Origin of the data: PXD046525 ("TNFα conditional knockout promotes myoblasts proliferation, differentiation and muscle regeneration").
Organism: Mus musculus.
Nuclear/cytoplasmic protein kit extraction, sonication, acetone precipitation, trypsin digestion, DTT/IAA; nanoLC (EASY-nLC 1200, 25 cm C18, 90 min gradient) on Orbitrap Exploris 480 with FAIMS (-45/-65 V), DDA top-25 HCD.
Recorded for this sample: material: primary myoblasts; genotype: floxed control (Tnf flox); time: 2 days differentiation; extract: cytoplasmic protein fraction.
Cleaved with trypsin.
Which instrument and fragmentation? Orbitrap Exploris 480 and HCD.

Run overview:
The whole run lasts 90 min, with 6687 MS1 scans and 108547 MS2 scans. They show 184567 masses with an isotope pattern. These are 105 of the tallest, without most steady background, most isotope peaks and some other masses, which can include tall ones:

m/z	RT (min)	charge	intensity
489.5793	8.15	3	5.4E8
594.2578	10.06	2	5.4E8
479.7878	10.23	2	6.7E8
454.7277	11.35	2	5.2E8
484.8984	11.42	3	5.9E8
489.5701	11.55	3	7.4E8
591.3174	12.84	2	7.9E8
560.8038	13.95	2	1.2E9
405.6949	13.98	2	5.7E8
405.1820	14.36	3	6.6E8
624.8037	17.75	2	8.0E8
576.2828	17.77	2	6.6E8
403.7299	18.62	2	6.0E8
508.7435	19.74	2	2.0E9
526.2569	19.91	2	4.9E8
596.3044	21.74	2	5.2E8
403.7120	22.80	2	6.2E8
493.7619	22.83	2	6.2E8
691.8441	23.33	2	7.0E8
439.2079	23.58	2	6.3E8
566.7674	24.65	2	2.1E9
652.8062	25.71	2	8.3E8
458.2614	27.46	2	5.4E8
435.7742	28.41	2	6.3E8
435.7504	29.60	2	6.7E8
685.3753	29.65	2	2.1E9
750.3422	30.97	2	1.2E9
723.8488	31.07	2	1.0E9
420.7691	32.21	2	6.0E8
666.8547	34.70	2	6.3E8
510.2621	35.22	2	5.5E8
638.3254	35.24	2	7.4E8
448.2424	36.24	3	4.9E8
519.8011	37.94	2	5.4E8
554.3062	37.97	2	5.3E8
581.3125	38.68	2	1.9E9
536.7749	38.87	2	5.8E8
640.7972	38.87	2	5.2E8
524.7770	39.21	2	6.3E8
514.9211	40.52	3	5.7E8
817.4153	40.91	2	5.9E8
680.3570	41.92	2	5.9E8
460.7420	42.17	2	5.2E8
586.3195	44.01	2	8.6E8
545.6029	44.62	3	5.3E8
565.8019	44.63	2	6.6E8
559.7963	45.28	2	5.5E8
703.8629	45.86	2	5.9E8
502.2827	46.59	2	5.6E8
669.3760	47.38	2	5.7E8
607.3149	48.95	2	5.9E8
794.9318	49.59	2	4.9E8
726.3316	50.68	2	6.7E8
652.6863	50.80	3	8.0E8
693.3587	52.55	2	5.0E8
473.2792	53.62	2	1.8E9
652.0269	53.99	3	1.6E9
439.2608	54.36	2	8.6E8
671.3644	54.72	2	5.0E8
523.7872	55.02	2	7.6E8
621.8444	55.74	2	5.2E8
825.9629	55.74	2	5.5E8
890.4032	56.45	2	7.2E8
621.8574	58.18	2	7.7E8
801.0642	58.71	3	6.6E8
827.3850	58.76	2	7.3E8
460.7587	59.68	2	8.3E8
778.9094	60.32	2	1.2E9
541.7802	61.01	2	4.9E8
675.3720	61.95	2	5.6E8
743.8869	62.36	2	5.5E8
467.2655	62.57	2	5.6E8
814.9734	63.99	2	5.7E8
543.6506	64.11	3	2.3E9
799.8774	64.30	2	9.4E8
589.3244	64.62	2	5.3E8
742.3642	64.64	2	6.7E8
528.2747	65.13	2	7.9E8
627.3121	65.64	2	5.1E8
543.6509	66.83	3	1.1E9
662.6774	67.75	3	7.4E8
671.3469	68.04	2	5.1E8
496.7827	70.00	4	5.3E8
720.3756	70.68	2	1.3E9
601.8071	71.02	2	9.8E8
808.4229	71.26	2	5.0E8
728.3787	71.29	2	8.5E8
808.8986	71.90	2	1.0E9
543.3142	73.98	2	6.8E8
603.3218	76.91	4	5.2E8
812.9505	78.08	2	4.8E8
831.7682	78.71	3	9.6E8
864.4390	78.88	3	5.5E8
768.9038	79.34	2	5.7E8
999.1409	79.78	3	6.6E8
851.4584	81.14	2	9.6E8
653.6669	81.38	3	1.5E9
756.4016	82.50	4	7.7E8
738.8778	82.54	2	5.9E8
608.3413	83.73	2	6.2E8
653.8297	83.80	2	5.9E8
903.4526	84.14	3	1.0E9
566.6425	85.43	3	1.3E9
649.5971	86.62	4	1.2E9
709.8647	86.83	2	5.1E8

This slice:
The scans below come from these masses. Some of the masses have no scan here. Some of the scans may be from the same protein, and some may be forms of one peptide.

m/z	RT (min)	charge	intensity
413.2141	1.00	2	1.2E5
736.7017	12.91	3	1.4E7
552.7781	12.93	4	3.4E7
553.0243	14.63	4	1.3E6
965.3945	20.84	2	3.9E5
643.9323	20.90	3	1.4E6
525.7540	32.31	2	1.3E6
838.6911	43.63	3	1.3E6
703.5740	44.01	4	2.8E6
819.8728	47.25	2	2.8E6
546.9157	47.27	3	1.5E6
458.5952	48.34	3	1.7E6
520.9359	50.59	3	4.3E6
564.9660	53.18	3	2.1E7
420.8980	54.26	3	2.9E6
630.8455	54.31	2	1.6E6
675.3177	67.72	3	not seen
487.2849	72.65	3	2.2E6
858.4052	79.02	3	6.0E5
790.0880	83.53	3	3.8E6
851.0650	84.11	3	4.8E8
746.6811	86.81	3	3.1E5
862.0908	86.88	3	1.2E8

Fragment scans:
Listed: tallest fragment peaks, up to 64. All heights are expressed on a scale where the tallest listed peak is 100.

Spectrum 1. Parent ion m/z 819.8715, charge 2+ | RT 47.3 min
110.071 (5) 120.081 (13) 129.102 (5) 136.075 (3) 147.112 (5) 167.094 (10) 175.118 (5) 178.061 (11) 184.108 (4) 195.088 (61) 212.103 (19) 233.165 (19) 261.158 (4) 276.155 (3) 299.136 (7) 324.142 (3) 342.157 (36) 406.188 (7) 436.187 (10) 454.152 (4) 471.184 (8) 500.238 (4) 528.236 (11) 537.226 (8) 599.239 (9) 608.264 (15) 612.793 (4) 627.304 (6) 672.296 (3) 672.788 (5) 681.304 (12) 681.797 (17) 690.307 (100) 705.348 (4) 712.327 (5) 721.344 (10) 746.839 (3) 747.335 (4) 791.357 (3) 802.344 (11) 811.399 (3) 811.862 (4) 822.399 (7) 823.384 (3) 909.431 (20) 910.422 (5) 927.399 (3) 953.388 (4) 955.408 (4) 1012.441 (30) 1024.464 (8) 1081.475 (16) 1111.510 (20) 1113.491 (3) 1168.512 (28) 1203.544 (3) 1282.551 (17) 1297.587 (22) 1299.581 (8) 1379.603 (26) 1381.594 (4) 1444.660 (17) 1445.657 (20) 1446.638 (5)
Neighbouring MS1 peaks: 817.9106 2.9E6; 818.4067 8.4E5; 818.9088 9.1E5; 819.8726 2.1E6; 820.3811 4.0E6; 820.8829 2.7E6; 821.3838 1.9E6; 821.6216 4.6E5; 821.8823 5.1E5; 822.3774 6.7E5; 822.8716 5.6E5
Peptide call: GHFWVGNELYC[Carbamidomethyl]EK
Conf.: almost certain, 99%
Marked peaks: 110.071 = imm H; 120.081 = imm F; 129.102 = y1-H2O+; 136.075 = imm Y; 147.112 = y1+; 167.094 = a2+; 195.088 = b2+; 276.155 = y2+; 324.142 = b3-H2O+; 342.157 = b3+; 436.187 = y3+; 500.238 = a4+; 528.236 = b4+; 599.239 = y4+; 627.304 = b5+; 712.327 = y5+; 791.357 = y12++; 927.399 = b8+; 955.408 = y7+; 1012.441 = y8+; 1111.510 = y9+; 1203.544 = b10+; 1297.587 = y10+; 1444.660 = y11+; 1445.657 = y11+ M+1

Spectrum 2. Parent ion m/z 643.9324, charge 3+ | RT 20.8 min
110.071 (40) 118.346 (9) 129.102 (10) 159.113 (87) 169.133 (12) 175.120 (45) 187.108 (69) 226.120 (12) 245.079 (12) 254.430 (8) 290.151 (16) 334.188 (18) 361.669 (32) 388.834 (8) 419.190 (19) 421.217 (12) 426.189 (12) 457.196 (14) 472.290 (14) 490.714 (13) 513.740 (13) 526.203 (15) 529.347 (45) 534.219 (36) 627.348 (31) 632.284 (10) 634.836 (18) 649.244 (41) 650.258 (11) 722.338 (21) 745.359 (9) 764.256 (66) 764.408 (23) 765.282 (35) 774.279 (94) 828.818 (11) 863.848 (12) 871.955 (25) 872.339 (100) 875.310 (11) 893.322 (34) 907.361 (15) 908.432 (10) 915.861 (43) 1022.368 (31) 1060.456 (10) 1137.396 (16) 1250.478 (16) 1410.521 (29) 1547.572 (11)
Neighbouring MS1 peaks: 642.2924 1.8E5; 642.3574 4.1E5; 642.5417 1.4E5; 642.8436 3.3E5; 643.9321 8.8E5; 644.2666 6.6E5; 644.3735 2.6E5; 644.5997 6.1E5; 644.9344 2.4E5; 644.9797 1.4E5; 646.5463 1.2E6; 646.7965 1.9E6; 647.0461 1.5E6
Peptide call: VSPVHC[Carbamidomethyl]LDEEDDDEDR
Conf.: almost certain, 99%
Marked peaks: 110.071 = imm H; 159.113 = a2+; 175.120 = y1+; 187.108 = b2+; 245.079 = int. DE; 290.151 = y2+; 334.188 = int. PVH; 419.190 = y3+; 534.219 = y4+; 649.244 = y5+; 764.256 = y6+; 765.282 = y12-H2O++; 774.279 = y12++; 872.339 = y14++; 875.310 = y7-H2O+; 893.322 = y7+; 907.361 = y15-NH3++; 908.432 = b8+; 915.861 = y15++; 1022.368 = y8+; 1137.396 = y9+; 1250.478 = y10+; 1410.521 = y11+; 1547.572 = y12+

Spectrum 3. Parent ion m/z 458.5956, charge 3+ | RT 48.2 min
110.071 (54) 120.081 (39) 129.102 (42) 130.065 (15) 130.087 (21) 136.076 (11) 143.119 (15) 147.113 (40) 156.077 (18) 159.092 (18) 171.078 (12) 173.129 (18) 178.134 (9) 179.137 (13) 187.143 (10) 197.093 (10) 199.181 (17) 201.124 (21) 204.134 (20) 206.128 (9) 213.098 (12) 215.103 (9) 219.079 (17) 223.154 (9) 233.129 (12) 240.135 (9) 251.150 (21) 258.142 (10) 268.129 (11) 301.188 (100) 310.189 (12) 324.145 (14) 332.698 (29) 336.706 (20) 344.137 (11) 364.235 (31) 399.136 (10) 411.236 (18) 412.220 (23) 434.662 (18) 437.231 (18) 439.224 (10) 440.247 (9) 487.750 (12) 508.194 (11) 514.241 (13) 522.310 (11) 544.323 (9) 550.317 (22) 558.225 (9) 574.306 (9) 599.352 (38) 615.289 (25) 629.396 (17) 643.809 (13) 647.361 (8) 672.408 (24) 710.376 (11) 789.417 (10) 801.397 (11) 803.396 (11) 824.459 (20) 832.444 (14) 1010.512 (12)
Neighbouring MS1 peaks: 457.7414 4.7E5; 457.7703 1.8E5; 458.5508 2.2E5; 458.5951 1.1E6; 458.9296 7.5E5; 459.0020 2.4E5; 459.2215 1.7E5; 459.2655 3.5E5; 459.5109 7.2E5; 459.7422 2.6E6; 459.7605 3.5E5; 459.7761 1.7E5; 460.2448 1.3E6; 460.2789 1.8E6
Peptide call: LIHWPQGLQPGK
Conf.: almost certain, 99%
Marked peaks: 110.071 = imm H; 129.102 = y1-H2O+; 130.087 = y1-NH3+; 147.113 = y1+; 159.092 = imm W; 199.181 = a2+; 204.134 = y2+; 301.188 = y3+; 364.235 = b3+; 411.236 = y4-H2O+; 412.220 = y4-NH3+; 437.231 = int. IHW; 550.317 = b4+; 574.306 = y10++; 599.352 = y6+; 647.361 = b5+; 710.376 = y7-NH3+; 824.459 = y8+; 832.444 = b7+

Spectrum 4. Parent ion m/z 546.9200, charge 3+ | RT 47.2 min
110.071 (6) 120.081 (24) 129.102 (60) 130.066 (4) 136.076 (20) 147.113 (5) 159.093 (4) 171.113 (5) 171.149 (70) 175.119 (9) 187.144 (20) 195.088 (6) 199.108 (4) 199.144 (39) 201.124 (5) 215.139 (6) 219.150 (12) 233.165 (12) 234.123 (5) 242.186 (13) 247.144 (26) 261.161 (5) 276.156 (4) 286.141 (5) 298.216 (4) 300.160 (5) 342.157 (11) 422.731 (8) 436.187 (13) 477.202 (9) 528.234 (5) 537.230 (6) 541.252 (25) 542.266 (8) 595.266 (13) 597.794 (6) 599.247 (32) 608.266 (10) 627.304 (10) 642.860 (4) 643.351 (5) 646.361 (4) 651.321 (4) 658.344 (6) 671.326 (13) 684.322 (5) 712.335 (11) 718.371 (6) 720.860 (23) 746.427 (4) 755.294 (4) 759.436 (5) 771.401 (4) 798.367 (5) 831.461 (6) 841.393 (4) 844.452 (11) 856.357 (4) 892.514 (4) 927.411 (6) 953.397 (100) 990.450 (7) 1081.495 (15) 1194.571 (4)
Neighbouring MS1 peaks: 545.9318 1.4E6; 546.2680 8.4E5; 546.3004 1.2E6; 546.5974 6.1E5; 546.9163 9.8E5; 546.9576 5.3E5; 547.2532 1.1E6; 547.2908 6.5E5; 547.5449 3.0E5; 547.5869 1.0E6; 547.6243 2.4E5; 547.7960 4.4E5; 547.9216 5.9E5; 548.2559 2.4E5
Same neutral mass as scan 1, in a different charge state and at about the same time. Shared peaks include that scan's b4+, b5+, b8+, y1+, y2+, y3+, y4+ and y5+.
Peptide call: GHFWVGNELYC[Carbamidomethyl]EK
Conf.: almost certain, 99%
Marked peaks: 110.071 = imm H; 120.081 = imm F; 129.102 = y1-H2O+; 130.066 = y2-NH3++; 136.076 = imm Y; 147.113 = y1+; 159.093 = imm W; 195.088 = b2+; 276.156 = y2+; 342.157 = b3+; 436.187 = y3+; 528.234 = b4+; 599.247 = y4+; 627.304 = b5+; 684.322 = b6+; 712.335 = y5+; 798.367 = b7+; 927.411 = b8+
Looks chimeric with: VVVFIKPTC[Carbamidomethyl]PYC[Carbamidomethyl]R/3 at m/z 546.96, with 175.119 = y1+; 199.144 = b2+; 595.266 = y4+; 755.294 = y5+; 953.397 = y7+; 1081.495 = y8+; 1194.571 = y9+

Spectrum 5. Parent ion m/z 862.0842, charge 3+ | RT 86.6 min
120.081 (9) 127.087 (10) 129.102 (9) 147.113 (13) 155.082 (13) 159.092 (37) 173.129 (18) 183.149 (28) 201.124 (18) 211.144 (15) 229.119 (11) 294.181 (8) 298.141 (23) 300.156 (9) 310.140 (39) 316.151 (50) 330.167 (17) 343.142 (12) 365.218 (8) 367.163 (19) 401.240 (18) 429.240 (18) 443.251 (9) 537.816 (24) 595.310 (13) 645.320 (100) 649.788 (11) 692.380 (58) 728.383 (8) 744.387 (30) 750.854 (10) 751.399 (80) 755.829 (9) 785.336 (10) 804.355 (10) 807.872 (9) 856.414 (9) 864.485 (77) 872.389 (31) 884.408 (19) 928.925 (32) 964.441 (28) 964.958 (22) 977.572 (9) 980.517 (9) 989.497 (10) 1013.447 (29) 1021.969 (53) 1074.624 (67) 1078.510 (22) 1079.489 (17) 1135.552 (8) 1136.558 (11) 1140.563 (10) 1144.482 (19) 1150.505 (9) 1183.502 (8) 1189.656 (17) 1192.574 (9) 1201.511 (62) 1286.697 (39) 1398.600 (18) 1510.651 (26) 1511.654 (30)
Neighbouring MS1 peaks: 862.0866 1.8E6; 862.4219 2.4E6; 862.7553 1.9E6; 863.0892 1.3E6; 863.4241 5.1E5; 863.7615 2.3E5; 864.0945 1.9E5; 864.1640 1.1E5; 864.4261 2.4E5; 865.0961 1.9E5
Peptide call: VTDLLDAIEDMDLC[Carbamidomethyl]HVVPSDQAK
Conf.: almost certain, 99%
Marked peaks: 129.102 = y1-H2O+; 147.113 = y1+; 173.129 = a2+; 201.124 = b2+; 298.141 = b3-H2O+; 300.156 = int. LDA; 316.151 = b3+; 330.167 = int. TDL; 401.240 = a4+; 429.240 = b4+; 443.251 = int. TDLL; 645.320 = y6+; 728.383 = b7+; 744.387 = y7+; 807.872 = y14++; 856.414 = precursor-NH3+++; 872.389 = y15++; 928.925 = y16++; 964.441 = y17++; 980.517 = y9+; 1013.447 = y18-NH3++; 1021.969 = y18++; 1078.510 = y19++; 1140.563 = y10+; 1192.574 = y21++

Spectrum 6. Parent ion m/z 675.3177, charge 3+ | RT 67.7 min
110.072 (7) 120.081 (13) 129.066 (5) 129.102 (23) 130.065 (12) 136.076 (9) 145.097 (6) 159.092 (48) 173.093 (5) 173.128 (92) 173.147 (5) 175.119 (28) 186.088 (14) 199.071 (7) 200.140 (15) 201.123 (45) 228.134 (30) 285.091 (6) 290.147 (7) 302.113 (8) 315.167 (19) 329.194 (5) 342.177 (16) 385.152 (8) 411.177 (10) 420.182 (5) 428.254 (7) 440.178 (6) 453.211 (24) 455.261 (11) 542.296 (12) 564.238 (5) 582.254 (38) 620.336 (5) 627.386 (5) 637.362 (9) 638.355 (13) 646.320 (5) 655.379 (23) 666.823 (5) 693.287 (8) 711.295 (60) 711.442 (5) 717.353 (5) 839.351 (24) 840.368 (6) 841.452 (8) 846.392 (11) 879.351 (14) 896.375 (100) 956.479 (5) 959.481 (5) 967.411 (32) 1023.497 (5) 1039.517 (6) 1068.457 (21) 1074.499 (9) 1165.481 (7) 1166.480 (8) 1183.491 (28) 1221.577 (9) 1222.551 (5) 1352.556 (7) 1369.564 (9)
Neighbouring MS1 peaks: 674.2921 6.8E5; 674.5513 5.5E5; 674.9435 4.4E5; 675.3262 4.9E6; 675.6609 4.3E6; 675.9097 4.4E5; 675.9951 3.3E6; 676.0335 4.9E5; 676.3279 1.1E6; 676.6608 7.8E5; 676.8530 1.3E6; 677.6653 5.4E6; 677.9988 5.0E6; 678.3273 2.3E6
Peptide call: TVNLNLWDTAGQEEYDR
Conf.: almost certain, 99%
Marked peaks: 129.066 = int. AG; 136.076 = imm Y; 145.097 = int. TA-CO; 159.092 = imm W; 173.093 = int. TA; 173.128 = a2+; 175.119 = y1+; 186.088 = int. GQ; 200.140 = int. NL-CO; 201.123 = b2+; 228.134 = int. NL; 290.147 = y2+; 302.113 = int. WD; 315.167 = b3+; 342.177 = int. NLN; 411.177 = y6-H2O++; 420.182 = y6++; 428.254 = b4+; 440.178 = y7-NH3++; 453.211 = y3+; 455.261 = int. NLNL; 542.296 = b5+; 564.238 = y4-H2O+; 582.254 = y4+; 627.386 = a6+; 637.362 = b6-H2O+; 638.355 = b6-NH3+; 655.379 = b6+; 693.287 = y5-H2O+; 711.295 = y5+; 839.351 = y6+; 841.452 = b7+; 846.392 = y14-H2O++; 879.351 = y7-NH3+; 896.375 = y7+; 956.479 = b8+; 967.411 = y8+; 1039.517 = b9-H2O+; 1068.457 = y9+; 1165.481 = y10-H2O+; 1166.480 = y10-NH3+; 1183.491 = y10+; 1352.556 = y11-NH3+; 1369.564 = y11+

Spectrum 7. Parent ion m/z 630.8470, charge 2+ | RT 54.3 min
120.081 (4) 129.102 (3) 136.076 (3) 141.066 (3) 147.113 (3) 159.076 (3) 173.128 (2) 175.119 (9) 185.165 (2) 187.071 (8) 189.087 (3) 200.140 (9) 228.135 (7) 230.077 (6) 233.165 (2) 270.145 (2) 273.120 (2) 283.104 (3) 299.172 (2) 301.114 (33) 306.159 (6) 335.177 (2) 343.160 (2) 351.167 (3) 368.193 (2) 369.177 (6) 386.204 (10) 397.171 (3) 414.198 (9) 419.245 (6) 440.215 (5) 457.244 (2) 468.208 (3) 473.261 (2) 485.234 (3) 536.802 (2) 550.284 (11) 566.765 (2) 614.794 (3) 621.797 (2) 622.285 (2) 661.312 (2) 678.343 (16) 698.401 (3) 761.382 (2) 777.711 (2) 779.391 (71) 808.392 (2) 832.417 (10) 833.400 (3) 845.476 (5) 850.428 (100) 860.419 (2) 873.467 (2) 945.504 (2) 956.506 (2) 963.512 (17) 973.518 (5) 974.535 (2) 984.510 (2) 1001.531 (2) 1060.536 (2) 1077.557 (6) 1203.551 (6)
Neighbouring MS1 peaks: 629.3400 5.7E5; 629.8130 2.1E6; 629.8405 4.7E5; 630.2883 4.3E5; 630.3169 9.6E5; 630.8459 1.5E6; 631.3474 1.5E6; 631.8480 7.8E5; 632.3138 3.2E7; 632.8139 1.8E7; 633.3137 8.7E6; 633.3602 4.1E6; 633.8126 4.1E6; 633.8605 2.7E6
Peptide call: STVQFHILGMK
Conf.: highly likely, 90%
Marked peaks: 120.081 = imm F; 129.102 = y1-H2O+; 147.113 = y1+; 189.087 = b2+; 270.145 = b3-H2O+; 335.177 = y3+; 536.802 = y9++; 698.401 = y6+; 845.476 = y7+; 956.506 = y8-NH3+

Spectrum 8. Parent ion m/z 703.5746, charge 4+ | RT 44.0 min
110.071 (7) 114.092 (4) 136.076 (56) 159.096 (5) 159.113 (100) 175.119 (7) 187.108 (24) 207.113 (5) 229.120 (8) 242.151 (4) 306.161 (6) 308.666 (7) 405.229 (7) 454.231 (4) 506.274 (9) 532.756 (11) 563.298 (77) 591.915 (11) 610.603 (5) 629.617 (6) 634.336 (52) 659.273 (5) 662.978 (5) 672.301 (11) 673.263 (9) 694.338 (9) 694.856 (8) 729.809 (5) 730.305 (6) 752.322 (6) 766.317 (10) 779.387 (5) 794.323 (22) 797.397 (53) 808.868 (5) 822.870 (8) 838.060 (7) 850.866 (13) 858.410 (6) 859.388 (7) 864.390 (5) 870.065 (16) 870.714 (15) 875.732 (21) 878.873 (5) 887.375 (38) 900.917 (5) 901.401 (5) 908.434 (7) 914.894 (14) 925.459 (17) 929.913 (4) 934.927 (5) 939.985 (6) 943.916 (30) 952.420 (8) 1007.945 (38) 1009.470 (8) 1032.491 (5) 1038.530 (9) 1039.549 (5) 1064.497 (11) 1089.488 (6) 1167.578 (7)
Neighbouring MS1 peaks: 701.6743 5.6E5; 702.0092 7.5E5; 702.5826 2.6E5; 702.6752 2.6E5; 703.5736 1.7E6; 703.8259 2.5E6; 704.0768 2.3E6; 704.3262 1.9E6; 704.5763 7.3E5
Peptide call: SVNC[Carbamidomethyl]TWHQHEDHLELQYAGTVMR
Conf.: almost certain, 99%
Marked peaks: 110.071 = imm H; 136.076 = imm Y; 159.113 = a2+; 175.119 = y1+; 187.108 = b2+; 242.151 = int. LQ; 306.161 = y2+; 308.666 = y6-H2O++; 405.229 = y3+; 454.231 = y8-H2O++; 506.274 = y4+; 563.298 = y5+; 591.915 = b14+++; 629.617 = b15+++; 634.336 = y6+; 672.301 = b16+++; 730.305 = b6-H2O+; 766.317 = b12++; 779.387 = y7-H2O+; 797.397 = y7+; 875.732 = y21+++; 887.375 = b14++; 908.434 = y8-NH3+; 925.459 = y8+; 943.916 = b15++; 1007.945 = b16++; 1032.491 = y17++; 1089.488 = b17++; 1167.578 = y10+

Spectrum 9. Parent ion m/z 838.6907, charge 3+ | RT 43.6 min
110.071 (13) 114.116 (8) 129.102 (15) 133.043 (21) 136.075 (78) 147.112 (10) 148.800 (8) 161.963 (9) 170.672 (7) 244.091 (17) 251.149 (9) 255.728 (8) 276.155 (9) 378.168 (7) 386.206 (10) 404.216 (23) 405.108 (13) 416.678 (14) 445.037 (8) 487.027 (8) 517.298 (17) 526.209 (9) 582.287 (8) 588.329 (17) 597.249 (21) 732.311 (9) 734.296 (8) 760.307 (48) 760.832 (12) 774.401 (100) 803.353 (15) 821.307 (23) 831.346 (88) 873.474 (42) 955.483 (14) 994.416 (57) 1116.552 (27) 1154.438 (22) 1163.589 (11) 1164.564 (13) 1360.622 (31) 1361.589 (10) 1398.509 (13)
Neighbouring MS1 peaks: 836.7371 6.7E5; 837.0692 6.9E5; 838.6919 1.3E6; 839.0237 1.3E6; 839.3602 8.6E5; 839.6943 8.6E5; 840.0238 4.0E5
Peptide call: HIDC[Carbamidomethyl]AYAYC[Carbamidomethyl]N[Deamidated]ENEVGEAIQEK
Conf.: highly likely, 95%
Marked peaks: 110.071 = imm H; 129.102 = y1-H2O+; 133.043 = imm C(cam); 136.075 = imm Y; 147.112 = y1+; 244.091 = int. EN; 251.149 = b2+; 276.155 = y2+; 386.206 = y3-H2O+; 404.216 = y3+; 405.108 = int. C[Carbamidomethyl]N[Deamidated]E; 517.298 = y4+; 526.209 = b4+; 588.329 = y5+; 597.249 = b5+; 732.311 = a6+; 760.307 = b6+; 760.832 = y13++; 774.401 = y7+; 803.353 = a7+; 821.307 = b13++; 831.346 = b7+; 873.474 = y8+; 994.416 = b8+; 1116.552 = y10+; 1154.438 = b9+; 1360.622 = y12+; 1398.509 = b11+

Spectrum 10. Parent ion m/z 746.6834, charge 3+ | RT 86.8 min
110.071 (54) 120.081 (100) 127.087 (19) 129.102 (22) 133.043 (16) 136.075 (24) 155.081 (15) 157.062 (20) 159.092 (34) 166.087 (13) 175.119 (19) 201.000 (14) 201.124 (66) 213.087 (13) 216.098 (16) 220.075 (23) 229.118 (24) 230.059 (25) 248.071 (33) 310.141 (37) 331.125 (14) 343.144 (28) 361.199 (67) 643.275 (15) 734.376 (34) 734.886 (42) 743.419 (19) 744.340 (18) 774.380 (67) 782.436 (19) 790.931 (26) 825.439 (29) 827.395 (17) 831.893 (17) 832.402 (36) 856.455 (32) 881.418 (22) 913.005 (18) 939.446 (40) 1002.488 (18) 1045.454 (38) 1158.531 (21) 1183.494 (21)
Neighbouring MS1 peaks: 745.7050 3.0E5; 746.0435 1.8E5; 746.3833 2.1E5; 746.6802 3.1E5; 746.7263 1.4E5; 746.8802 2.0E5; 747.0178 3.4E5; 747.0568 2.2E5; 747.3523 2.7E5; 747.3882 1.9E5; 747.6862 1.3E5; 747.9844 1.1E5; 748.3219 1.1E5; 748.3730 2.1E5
Peptide call: C[Carbamidomethyl]SISQDPFTSLHEFLDWR
Conf.: highly likely, 90%
Marked peaks: 110.071 = imm H; 120.081 = imm F; 133.043 = a1+; 159.092 = imm W; 175.119 = y1+; 201.124 = int. SI; 213.087 = int. DP; 216.098 = int. SQ; 220.075 = a2+; 229.118 = int. LD; 230.059 = b2-H2O+; 248.071 = b2+; 331.125 = int. SQD; 343.144 = b3-H2O+; 361.199 = y2+; 774.380 = y12++; 831.893 = y13++; 939.446 = y15++; 1002.488 = y7+

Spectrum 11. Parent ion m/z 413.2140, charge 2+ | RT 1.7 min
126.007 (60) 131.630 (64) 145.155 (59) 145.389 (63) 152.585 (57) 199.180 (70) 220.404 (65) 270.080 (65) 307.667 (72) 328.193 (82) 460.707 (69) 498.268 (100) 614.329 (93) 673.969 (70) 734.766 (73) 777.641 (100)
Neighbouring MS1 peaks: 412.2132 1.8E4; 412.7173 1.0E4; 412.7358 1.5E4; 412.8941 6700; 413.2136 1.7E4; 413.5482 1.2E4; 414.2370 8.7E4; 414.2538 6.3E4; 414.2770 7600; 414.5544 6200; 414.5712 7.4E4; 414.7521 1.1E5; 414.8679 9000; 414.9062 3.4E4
Peptide call: VVEDAHR
Conf.: about even, 60%
Other candidates: none of these (about even, 40%)
Marked peaks: 328.193 = b3+

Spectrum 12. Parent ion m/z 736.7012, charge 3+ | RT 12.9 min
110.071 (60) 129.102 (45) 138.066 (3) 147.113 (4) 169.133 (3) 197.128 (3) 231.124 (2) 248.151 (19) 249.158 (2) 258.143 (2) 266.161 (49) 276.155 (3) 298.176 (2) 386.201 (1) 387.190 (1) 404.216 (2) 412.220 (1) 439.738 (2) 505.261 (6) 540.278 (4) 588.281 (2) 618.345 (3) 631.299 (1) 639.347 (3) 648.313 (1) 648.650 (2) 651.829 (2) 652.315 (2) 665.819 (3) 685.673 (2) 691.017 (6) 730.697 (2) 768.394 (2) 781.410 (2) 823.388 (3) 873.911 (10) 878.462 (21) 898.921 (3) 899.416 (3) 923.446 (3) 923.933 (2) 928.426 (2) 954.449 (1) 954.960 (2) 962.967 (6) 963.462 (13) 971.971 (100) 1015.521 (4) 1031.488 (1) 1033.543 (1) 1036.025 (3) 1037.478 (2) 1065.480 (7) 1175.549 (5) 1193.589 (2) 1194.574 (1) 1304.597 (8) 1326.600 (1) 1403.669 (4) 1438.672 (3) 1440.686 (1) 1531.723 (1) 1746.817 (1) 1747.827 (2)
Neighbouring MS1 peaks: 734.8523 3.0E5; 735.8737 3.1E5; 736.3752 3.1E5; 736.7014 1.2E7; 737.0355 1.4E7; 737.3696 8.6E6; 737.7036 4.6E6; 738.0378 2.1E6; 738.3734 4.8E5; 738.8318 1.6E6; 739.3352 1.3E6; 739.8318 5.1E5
Peptide call: HKPVTNQVEC[Carbamidomethyl]HPYLTQEK
Conf.: almost certain, 99%
Marked peaks: 110.071 = imm H; 129.102 = y1-H2O+; 147.113 = y1+; 169.133 = int. PV-CO; 197.128 = int. PV; 248.151 = b2-H2O+; 258.143 = y2-H2O+; 266.161 = b2+; 276.155 = y2+; 298.176 = int. PVT; 386.201 = y3-H2O+; 387.190 = y3-NH3+; 404.216 = y3+; 412.220 = int. PVTN; 439.738 = y7++; 505.261 = y4+; 540.278 = int. PVTNQ; 588.281 = y9++; 618.345 = y5+; 639.347 = int. PVTNQV; 648.313 = y16+++; 648.650 = y16+++ M+1; 665.819 = b11++; 691.017 = y17+++; 730.697 = precursor-H2O+++; 781.410 = y6+; 823.388 = y13++; 873.911 = y14++; 878.462 = y7+; 923.446 = y15++; 962.967 = y16-H2O++; 963.462 = y16-NH3++; 971.971 = y16++; 1015.521 = y8+; 1031.488 = b17++; 1033.543 = b9+; 1036.025 = y17++; 1175.549 = y9+; 1304.597 = y10+; 1403.669 = y11+; 1531.723 = y12+; 1746.817 = y14+; 1747.827 = y14+ M+1

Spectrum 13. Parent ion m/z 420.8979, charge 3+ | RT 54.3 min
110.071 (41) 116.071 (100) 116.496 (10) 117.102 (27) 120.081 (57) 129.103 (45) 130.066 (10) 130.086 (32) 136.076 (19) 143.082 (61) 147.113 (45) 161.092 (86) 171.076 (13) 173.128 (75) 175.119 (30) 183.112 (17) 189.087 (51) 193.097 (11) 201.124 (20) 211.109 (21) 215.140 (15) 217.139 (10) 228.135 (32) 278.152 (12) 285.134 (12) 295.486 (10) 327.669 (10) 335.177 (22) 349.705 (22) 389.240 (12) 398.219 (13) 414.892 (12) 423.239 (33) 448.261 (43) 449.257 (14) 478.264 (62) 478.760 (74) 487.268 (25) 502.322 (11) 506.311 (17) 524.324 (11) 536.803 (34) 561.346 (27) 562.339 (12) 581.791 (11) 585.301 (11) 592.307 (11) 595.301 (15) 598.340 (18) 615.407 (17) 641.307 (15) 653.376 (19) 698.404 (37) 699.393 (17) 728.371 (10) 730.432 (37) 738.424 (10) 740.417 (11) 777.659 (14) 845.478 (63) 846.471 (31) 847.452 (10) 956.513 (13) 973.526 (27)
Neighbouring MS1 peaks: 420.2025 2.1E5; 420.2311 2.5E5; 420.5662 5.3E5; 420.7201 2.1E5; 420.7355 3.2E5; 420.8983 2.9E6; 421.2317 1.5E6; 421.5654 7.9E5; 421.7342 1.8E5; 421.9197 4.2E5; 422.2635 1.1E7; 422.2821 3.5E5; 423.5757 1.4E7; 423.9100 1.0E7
Same neutral mass as scan 7, in a different charge state and at about the same time. The peaks in common include that scan's b2+, y1+, y3+, y6+, y7+ and y9++.
Peptide call: STVQFHILGMK
Conf.: almost certain, 99%
Marked peaks: 110.071 = imm H; 120.081 = imm F; 129.103 = y1-H2O+; 130.086 = y1-NH3+; 147.113 = y1+; 161.092 = a2+; 171.076 = b2-H2O+; 173.128 = int. TV-CO; 183.112 = int. TV-H2O; 189.087 = b2+; 201.124 = int. TV; 228.135 = int. VQ; 278.152 = y2+; 285.134 = int. FH; 335.177 = y3+; 349.705 = y6++; 398.219 = b7-H2O++; 414.892 = precursor-H2O+++; 423.239 = y7++; 448.261 = y4+; 478.760 = y8-NH3++; 487.268 = y8++; 536.803 = y9++; 561.346 = y5+; 698.404 = y6+; 845.478 = y7+; 956.513 = y8-NH3+; 973.526 = y8+

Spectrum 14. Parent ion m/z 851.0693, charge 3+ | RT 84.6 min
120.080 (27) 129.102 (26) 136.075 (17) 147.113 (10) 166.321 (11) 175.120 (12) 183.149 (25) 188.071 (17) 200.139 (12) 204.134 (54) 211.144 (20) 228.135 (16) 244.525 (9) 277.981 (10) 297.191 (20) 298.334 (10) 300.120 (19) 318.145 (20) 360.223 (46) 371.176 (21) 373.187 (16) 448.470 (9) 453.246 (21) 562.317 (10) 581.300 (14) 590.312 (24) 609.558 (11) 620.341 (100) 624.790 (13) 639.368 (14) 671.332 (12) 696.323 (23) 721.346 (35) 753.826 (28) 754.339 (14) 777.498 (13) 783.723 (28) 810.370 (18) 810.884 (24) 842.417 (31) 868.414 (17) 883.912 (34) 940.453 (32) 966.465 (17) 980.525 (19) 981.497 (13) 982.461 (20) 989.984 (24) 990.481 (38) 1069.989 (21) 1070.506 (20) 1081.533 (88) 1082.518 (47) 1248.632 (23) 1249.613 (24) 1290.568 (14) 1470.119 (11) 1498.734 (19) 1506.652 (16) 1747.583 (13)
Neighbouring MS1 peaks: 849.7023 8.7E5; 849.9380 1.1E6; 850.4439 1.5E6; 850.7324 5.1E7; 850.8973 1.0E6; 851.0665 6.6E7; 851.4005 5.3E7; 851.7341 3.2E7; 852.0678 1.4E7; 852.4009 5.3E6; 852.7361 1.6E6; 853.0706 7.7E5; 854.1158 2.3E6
Peptide call: SDPLC[Carbamidomethyl]VLFLN[Deamidated]TSGHQWYEVER
Conf.: highly likely, 90%
Marked peaks: 120.080 = imm F; 136.075 = imm Y; 175.120 = y1+; 300.120 = b3+; 371.176 = int. PLC[Carbamidomethyl]; 373.187 = int. LC[Carbamidomethyl]V; 696.323 = y11++; 753.826 = y12++; 810.370 = y13++; 883.912 = y14++; 940.453 = y15++; 989.984 = y16++; 990.481 = y16++ M+1; 1069.989 = y17++; 1290.568 = y10+; 1506.652 = y12+

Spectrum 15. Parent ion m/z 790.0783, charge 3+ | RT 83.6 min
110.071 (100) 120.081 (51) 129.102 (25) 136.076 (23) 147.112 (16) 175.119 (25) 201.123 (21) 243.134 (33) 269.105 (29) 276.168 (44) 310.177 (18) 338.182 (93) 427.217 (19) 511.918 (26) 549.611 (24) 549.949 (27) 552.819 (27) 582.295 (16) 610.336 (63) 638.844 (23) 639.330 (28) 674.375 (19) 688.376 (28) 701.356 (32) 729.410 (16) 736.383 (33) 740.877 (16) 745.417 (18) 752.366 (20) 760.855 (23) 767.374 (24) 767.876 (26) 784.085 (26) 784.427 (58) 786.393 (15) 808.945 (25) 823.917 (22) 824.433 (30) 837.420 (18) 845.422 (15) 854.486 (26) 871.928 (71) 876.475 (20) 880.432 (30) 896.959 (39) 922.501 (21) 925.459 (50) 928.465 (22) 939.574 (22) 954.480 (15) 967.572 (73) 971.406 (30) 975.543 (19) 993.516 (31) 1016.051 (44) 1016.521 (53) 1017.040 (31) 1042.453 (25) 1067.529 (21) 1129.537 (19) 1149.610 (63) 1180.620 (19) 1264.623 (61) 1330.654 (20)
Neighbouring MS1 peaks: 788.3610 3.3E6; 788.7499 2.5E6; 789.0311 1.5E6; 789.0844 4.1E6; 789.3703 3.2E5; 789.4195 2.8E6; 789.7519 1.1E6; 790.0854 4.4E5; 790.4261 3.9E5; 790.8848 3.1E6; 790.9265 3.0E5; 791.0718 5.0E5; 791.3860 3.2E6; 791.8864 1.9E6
Peptide call: unassigned

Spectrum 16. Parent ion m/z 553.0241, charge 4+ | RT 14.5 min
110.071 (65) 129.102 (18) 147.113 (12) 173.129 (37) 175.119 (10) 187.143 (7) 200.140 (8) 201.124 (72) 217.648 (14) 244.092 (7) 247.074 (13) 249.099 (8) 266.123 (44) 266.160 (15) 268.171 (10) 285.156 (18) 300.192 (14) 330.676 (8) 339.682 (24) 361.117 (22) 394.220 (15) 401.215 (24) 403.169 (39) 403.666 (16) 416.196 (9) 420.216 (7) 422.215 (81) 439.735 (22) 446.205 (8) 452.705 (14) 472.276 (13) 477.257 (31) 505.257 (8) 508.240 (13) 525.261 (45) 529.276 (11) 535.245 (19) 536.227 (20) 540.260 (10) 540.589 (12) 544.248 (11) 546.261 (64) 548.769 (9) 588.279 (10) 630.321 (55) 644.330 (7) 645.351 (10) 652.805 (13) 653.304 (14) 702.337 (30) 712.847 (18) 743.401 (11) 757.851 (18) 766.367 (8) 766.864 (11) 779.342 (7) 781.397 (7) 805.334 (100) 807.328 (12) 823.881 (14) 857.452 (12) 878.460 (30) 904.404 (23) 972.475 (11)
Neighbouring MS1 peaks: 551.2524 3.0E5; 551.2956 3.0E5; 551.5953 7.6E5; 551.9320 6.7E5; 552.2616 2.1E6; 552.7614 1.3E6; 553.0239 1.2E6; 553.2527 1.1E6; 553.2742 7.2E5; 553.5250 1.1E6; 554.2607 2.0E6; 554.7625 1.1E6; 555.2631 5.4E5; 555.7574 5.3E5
Against scan 12, this peptide measures about 0.99 Da heavier. The peaks in common include scan 12's b2+, y1+, y4+, y6+, y7+, y7++ and y9++. Shifted by that mass, divided by the ion's charge: scan 12's y13++ to 823.881, y16++ to 972.475.
Peptide call: HKPVTN[Deamidated]QVEC[Carbamidomethyl]HPYLTQEK
Conf.: almost certain, 98%
Marked peaks: 110.071 = imm H; 129.102 = y1-H2O+; 147.113 = y1+; 266.160 = b2+; 330.676 = b6-H2O++; 339.682 = b6++; 439.735 = y7++; 505.257 = y4+; 548.769 = precursor-NH3++++; 588.279 = y9++; 652.805 = y10++; 653.304 = y10++ M+1; 702.337 = y11++; 757.851 = y12-NH3++; 766.367 = y12++; 766.864 = y12++ M+1; 781.397 = y6+; 823.881 = y13++; 878.460 = y7+; 972.475 = y16++

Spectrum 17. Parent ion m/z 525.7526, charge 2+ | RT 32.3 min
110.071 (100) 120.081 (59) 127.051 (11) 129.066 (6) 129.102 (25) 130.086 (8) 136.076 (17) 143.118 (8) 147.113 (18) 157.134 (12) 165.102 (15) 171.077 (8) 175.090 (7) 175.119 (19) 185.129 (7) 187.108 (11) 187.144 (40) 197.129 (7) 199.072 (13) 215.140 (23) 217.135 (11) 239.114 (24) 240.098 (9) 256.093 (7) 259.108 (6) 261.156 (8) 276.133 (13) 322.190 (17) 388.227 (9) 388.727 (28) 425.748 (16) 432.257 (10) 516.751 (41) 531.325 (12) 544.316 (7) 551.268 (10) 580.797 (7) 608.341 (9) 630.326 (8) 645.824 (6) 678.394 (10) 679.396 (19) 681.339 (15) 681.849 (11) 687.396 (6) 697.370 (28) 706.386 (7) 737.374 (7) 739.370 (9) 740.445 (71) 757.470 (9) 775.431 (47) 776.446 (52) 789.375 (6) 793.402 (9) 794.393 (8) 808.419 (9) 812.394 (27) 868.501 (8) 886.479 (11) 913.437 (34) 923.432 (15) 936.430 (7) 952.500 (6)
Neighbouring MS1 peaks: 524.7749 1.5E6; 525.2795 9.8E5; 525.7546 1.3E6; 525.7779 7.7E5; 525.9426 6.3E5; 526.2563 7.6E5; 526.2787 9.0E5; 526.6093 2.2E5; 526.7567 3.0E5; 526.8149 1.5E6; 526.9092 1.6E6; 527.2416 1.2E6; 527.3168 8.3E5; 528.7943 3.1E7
Peptide call: EQELMC[Carbamidomethyl]IK
Conf.: highly likely, 90%
Marked peaks: 129.102 = y1-H2O+; 130.086 = y1-NH3+; 147.113 = y1+; 240.098 = b2-H2O+; 276.133 = y4++; 516.751 = precursor-H2O++; 551.268 = y4+; 793.402 = y6+

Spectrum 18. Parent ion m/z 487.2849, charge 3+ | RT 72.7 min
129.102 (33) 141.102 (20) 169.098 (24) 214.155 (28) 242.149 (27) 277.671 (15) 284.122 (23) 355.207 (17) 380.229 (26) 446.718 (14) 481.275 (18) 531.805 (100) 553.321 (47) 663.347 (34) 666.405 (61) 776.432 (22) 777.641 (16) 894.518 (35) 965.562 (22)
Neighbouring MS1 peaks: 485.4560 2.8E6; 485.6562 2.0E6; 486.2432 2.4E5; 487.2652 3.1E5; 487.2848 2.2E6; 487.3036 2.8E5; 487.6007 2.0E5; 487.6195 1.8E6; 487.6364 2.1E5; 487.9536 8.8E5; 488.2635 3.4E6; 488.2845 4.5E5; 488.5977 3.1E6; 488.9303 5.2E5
Peptide call: QLGVPADILQHLR
Conf.: almost certain, 99%
Marked peaks: 141.102 = int. PA-CO; 169.098 = int. PA; 214.155 = a2+; 242.149 = b2+; 284.122 = int. PAD; 380.229 = b4-H2O+; 481.275 = precursor-H2O+++; 531.805 = y9++; 553.321 = y4+; 663.347 = b7-H2O+; 666.405 = y5+; 776.432 = b8-H2O+; 894.518 = y7+; 965.562 = y8+

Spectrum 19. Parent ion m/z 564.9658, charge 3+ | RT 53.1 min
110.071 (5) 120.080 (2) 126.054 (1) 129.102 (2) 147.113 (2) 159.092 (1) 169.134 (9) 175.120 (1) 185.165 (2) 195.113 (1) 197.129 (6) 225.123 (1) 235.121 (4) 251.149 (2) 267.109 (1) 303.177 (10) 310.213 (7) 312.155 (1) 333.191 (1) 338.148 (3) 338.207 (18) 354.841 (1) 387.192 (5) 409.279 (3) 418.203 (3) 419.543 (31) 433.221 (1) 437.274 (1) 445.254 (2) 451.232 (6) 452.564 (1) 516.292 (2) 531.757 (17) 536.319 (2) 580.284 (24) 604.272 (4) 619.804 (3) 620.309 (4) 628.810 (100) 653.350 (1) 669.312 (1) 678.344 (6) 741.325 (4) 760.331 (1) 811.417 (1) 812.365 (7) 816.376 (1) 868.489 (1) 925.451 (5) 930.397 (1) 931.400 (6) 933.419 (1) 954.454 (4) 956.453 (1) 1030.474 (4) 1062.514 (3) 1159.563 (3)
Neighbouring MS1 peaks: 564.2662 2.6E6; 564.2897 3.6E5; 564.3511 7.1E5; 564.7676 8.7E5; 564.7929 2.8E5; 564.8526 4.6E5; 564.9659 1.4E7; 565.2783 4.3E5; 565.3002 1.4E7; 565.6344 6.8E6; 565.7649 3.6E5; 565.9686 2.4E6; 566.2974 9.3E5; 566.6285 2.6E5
Peptide call: no confident match

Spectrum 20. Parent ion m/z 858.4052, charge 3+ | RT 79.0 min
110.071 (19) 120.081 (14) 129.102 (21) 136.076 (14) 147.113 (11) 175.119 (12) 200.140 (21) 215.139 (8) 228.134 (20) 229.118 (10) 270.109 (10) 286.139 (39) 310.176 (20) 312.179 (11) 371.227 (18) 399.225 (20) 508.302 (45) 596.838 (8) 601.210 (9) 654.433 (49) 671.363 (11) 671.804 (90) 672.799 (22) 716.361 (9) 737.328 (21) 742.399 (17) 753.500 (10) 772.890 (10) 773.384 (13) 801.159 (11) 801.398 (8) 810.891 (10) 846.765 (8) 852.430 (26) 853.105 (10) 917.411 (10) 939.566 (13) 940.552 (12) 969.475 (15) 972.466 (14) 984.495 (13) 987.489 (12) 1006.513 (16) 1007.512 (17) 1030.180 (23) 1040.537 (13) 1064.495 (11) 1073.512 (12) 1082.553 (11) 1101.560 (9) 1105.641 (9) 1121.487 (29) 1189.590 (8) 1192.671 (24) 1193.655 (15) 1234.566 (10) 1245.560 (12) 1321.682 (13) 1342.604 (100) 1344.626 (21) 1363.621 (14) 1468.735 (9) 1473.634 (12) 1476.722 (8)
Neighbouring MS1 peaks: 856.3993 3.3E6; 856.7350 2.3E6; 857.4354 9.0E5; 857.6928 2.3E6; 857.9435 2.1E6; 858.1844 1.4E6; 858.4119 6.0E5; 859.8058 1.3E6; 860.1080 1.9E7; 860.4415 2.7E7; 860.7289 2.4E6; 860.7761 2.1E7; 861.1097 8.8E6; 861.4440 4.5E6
Peptide call: LDGLLC[Carbamidomethyl]DVTLMPGDTDDAYPVHR
Conf.: almost certain, 99%
Marked peaks: 110.071 = imm H; 136.076 = imm Y; 175.119 = y1+; 215.139 = int. TL; 229.118 = b2+; 270.109 = int. PGD; 286.139 = b3+; 312.179 = y2+; 371.227 = a4+; 399.225 = b4+; 508.302 = y4+; 601.210 = int. PGDTDD; 671.363 = y5+; 671.804 = y12++; 737.328 = y13++; 742.399 = y6+; 969.475 = b9-H2O+; 972.466 = y8+; 987.489 = b9+; 1073.512 = y9+; 1082.553 = b10-H2O+; 1245.560 = y11+; 1342.604 = y12+; 1473.634 = y13+

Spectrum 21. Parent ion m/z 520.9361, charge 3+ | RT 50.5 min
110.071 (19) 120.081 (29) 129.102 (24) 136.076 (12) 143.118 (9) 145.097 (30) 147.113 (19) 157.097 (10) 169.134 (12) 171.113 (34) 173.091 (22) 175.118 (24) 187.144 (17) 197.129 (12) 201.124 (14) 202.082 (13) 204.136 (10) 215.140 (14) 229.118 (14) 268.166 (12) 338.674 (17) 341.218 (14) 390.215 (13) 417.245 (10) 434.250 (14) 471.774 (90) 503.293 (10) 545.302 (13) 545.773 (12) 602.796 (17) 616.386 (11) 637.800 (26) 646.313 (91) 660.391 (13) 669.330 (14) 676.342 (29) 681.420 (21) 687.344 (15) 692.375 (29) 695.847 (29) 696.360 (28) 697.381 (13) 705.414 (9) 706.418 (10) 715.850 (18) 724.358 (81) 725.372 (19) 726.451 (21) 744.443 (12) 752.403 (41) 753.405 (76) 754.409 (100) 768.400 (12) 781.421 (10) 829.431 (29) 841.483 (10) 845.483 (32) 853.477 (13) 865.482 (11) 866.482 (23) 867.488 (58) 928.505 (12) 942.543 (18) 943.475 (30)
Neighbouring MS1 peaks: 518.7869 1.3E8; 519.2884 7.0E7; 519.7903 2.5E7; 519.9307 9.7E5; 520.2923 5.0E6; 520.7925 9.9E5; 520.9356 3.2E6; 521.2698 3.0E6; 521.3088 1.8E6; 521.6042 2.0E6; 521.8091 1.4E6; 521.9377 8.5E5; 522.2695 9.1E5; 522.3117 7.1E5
Peptide call: LGVSNFNHFQIER
Conf.: almost certain, 99%
Marked peaks: 110.071 = imm H; 120.081 = imm F; 143.118 = a2+; 171.113 = b2+; 175.118 = y1+; 417.245 = y3+; 545.302 = y4+; 545.773 = y8++; 602.796 = y9++; 637.800 = y10-NH3++; 646.313 = y10++; 692.375 = y5+; 695.847 = y11++; 715.850 = y12-NH3++; 724.358 = y12++; 829.431 = y6+; 943.475 = y7+

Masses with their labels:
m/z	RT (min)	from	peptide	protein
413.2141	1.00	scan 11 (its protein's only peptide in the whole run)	VVEDAHR (uncertain)	Abca7, if the peptide is right (rests on one peptide)
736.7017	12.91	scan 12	HKPVTNQVEC[Carbamidomethyl]HPYLTQEK	Akr1b8
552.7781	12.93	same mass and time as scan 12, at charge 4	HKPVTNQVEC[Carbamidomethyl]HPYLTQEK	Akr1b8
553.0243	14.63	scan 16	HKPVTN[Deamidated]QVEC[Carbamidomethyl]HPYLTQEK	Akr1b8
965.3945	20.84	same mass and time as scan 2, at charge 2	VSPVHC[Carbamidomethyl]LDEEDDDEDR	Col18a1
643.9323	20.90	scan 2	VSPVHC[Carbamidomethyl]LDEEDDDEDR	Col18a1
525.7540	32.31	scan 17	EQELMC[Carbamidomethyl]IK	Klhl13
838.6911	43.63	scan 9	HIDC[Carbamidomethyl]AYAYC[Carbamidomethyl]N[Deamidated]ENEVGEAIQEK	Akr1b8
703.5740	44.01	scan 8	SVNC[Carbamidomethyl]TWHQHEDHLELQYAGTVMR	Tmlhe
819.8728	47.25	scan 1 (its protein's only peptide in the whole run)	GHFWVGNELYC[Carbamidomethyl]EK	Pdlim2 (rests on one peptide)
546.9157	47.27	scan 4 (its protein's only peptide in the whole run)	GHFWVGNELYC[Carbamidomethyl]EK	Pdlim2 (rests on one peptide)
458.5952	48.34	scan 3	LIHWPQGLQPGK	Akr1b8
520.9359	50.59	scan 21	LGVSNFNHFQIER	Akr1b8
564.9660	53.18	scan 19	not assigned	-
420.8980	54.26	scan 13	STVQFHILGMK	Rchy1
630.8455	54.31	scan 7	STVQFHILGMK	Rchy1
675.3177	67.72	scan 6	TVNLNLWDTAGQEEYDR	Rhog
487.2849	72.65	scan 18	QLGVPADILQHLR	Yae1d1
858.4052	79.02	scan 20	LDGLLC[Carbamidomethyl]DVTLMPGDTDDAYPVHR	Klhl13
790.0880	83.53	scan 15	not assigned	-
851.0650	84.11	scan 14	SDPLC[Carbamidomethyl]VLFLN[Deamidated]TSGHQWYEVER	Cpne3
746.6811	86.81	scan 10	C[Carbamidomethyl]SISQDPFTSLHEFLDWR	Adam12
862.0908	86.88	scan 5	VTDLLDAIEDMDLC[Carbamidomethyl]HVVPSDQAK	Yae1d1

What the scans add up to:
- Scans 3, 9, 12, 16 and 21: 4 peptides of Aldose reductase-related protein 2 (Akr1b8, P45377). These scans cover residues 42-62, 109-120, 157-169 and 178-195 of its 316 residues.
- Scans 5 and 18: 2 peptides of Yae1 domain containing 1 (Yae1d1, Q9DAY6). These scans cover residues 129-151 and 202-214 of its 216 residues.
- Scans 17 and 20: 2 peptides of Kelch-like protein 13 (Klhl13, Q80TF4). These scans cover residues 86-108 and 128-135 of its 654 residues.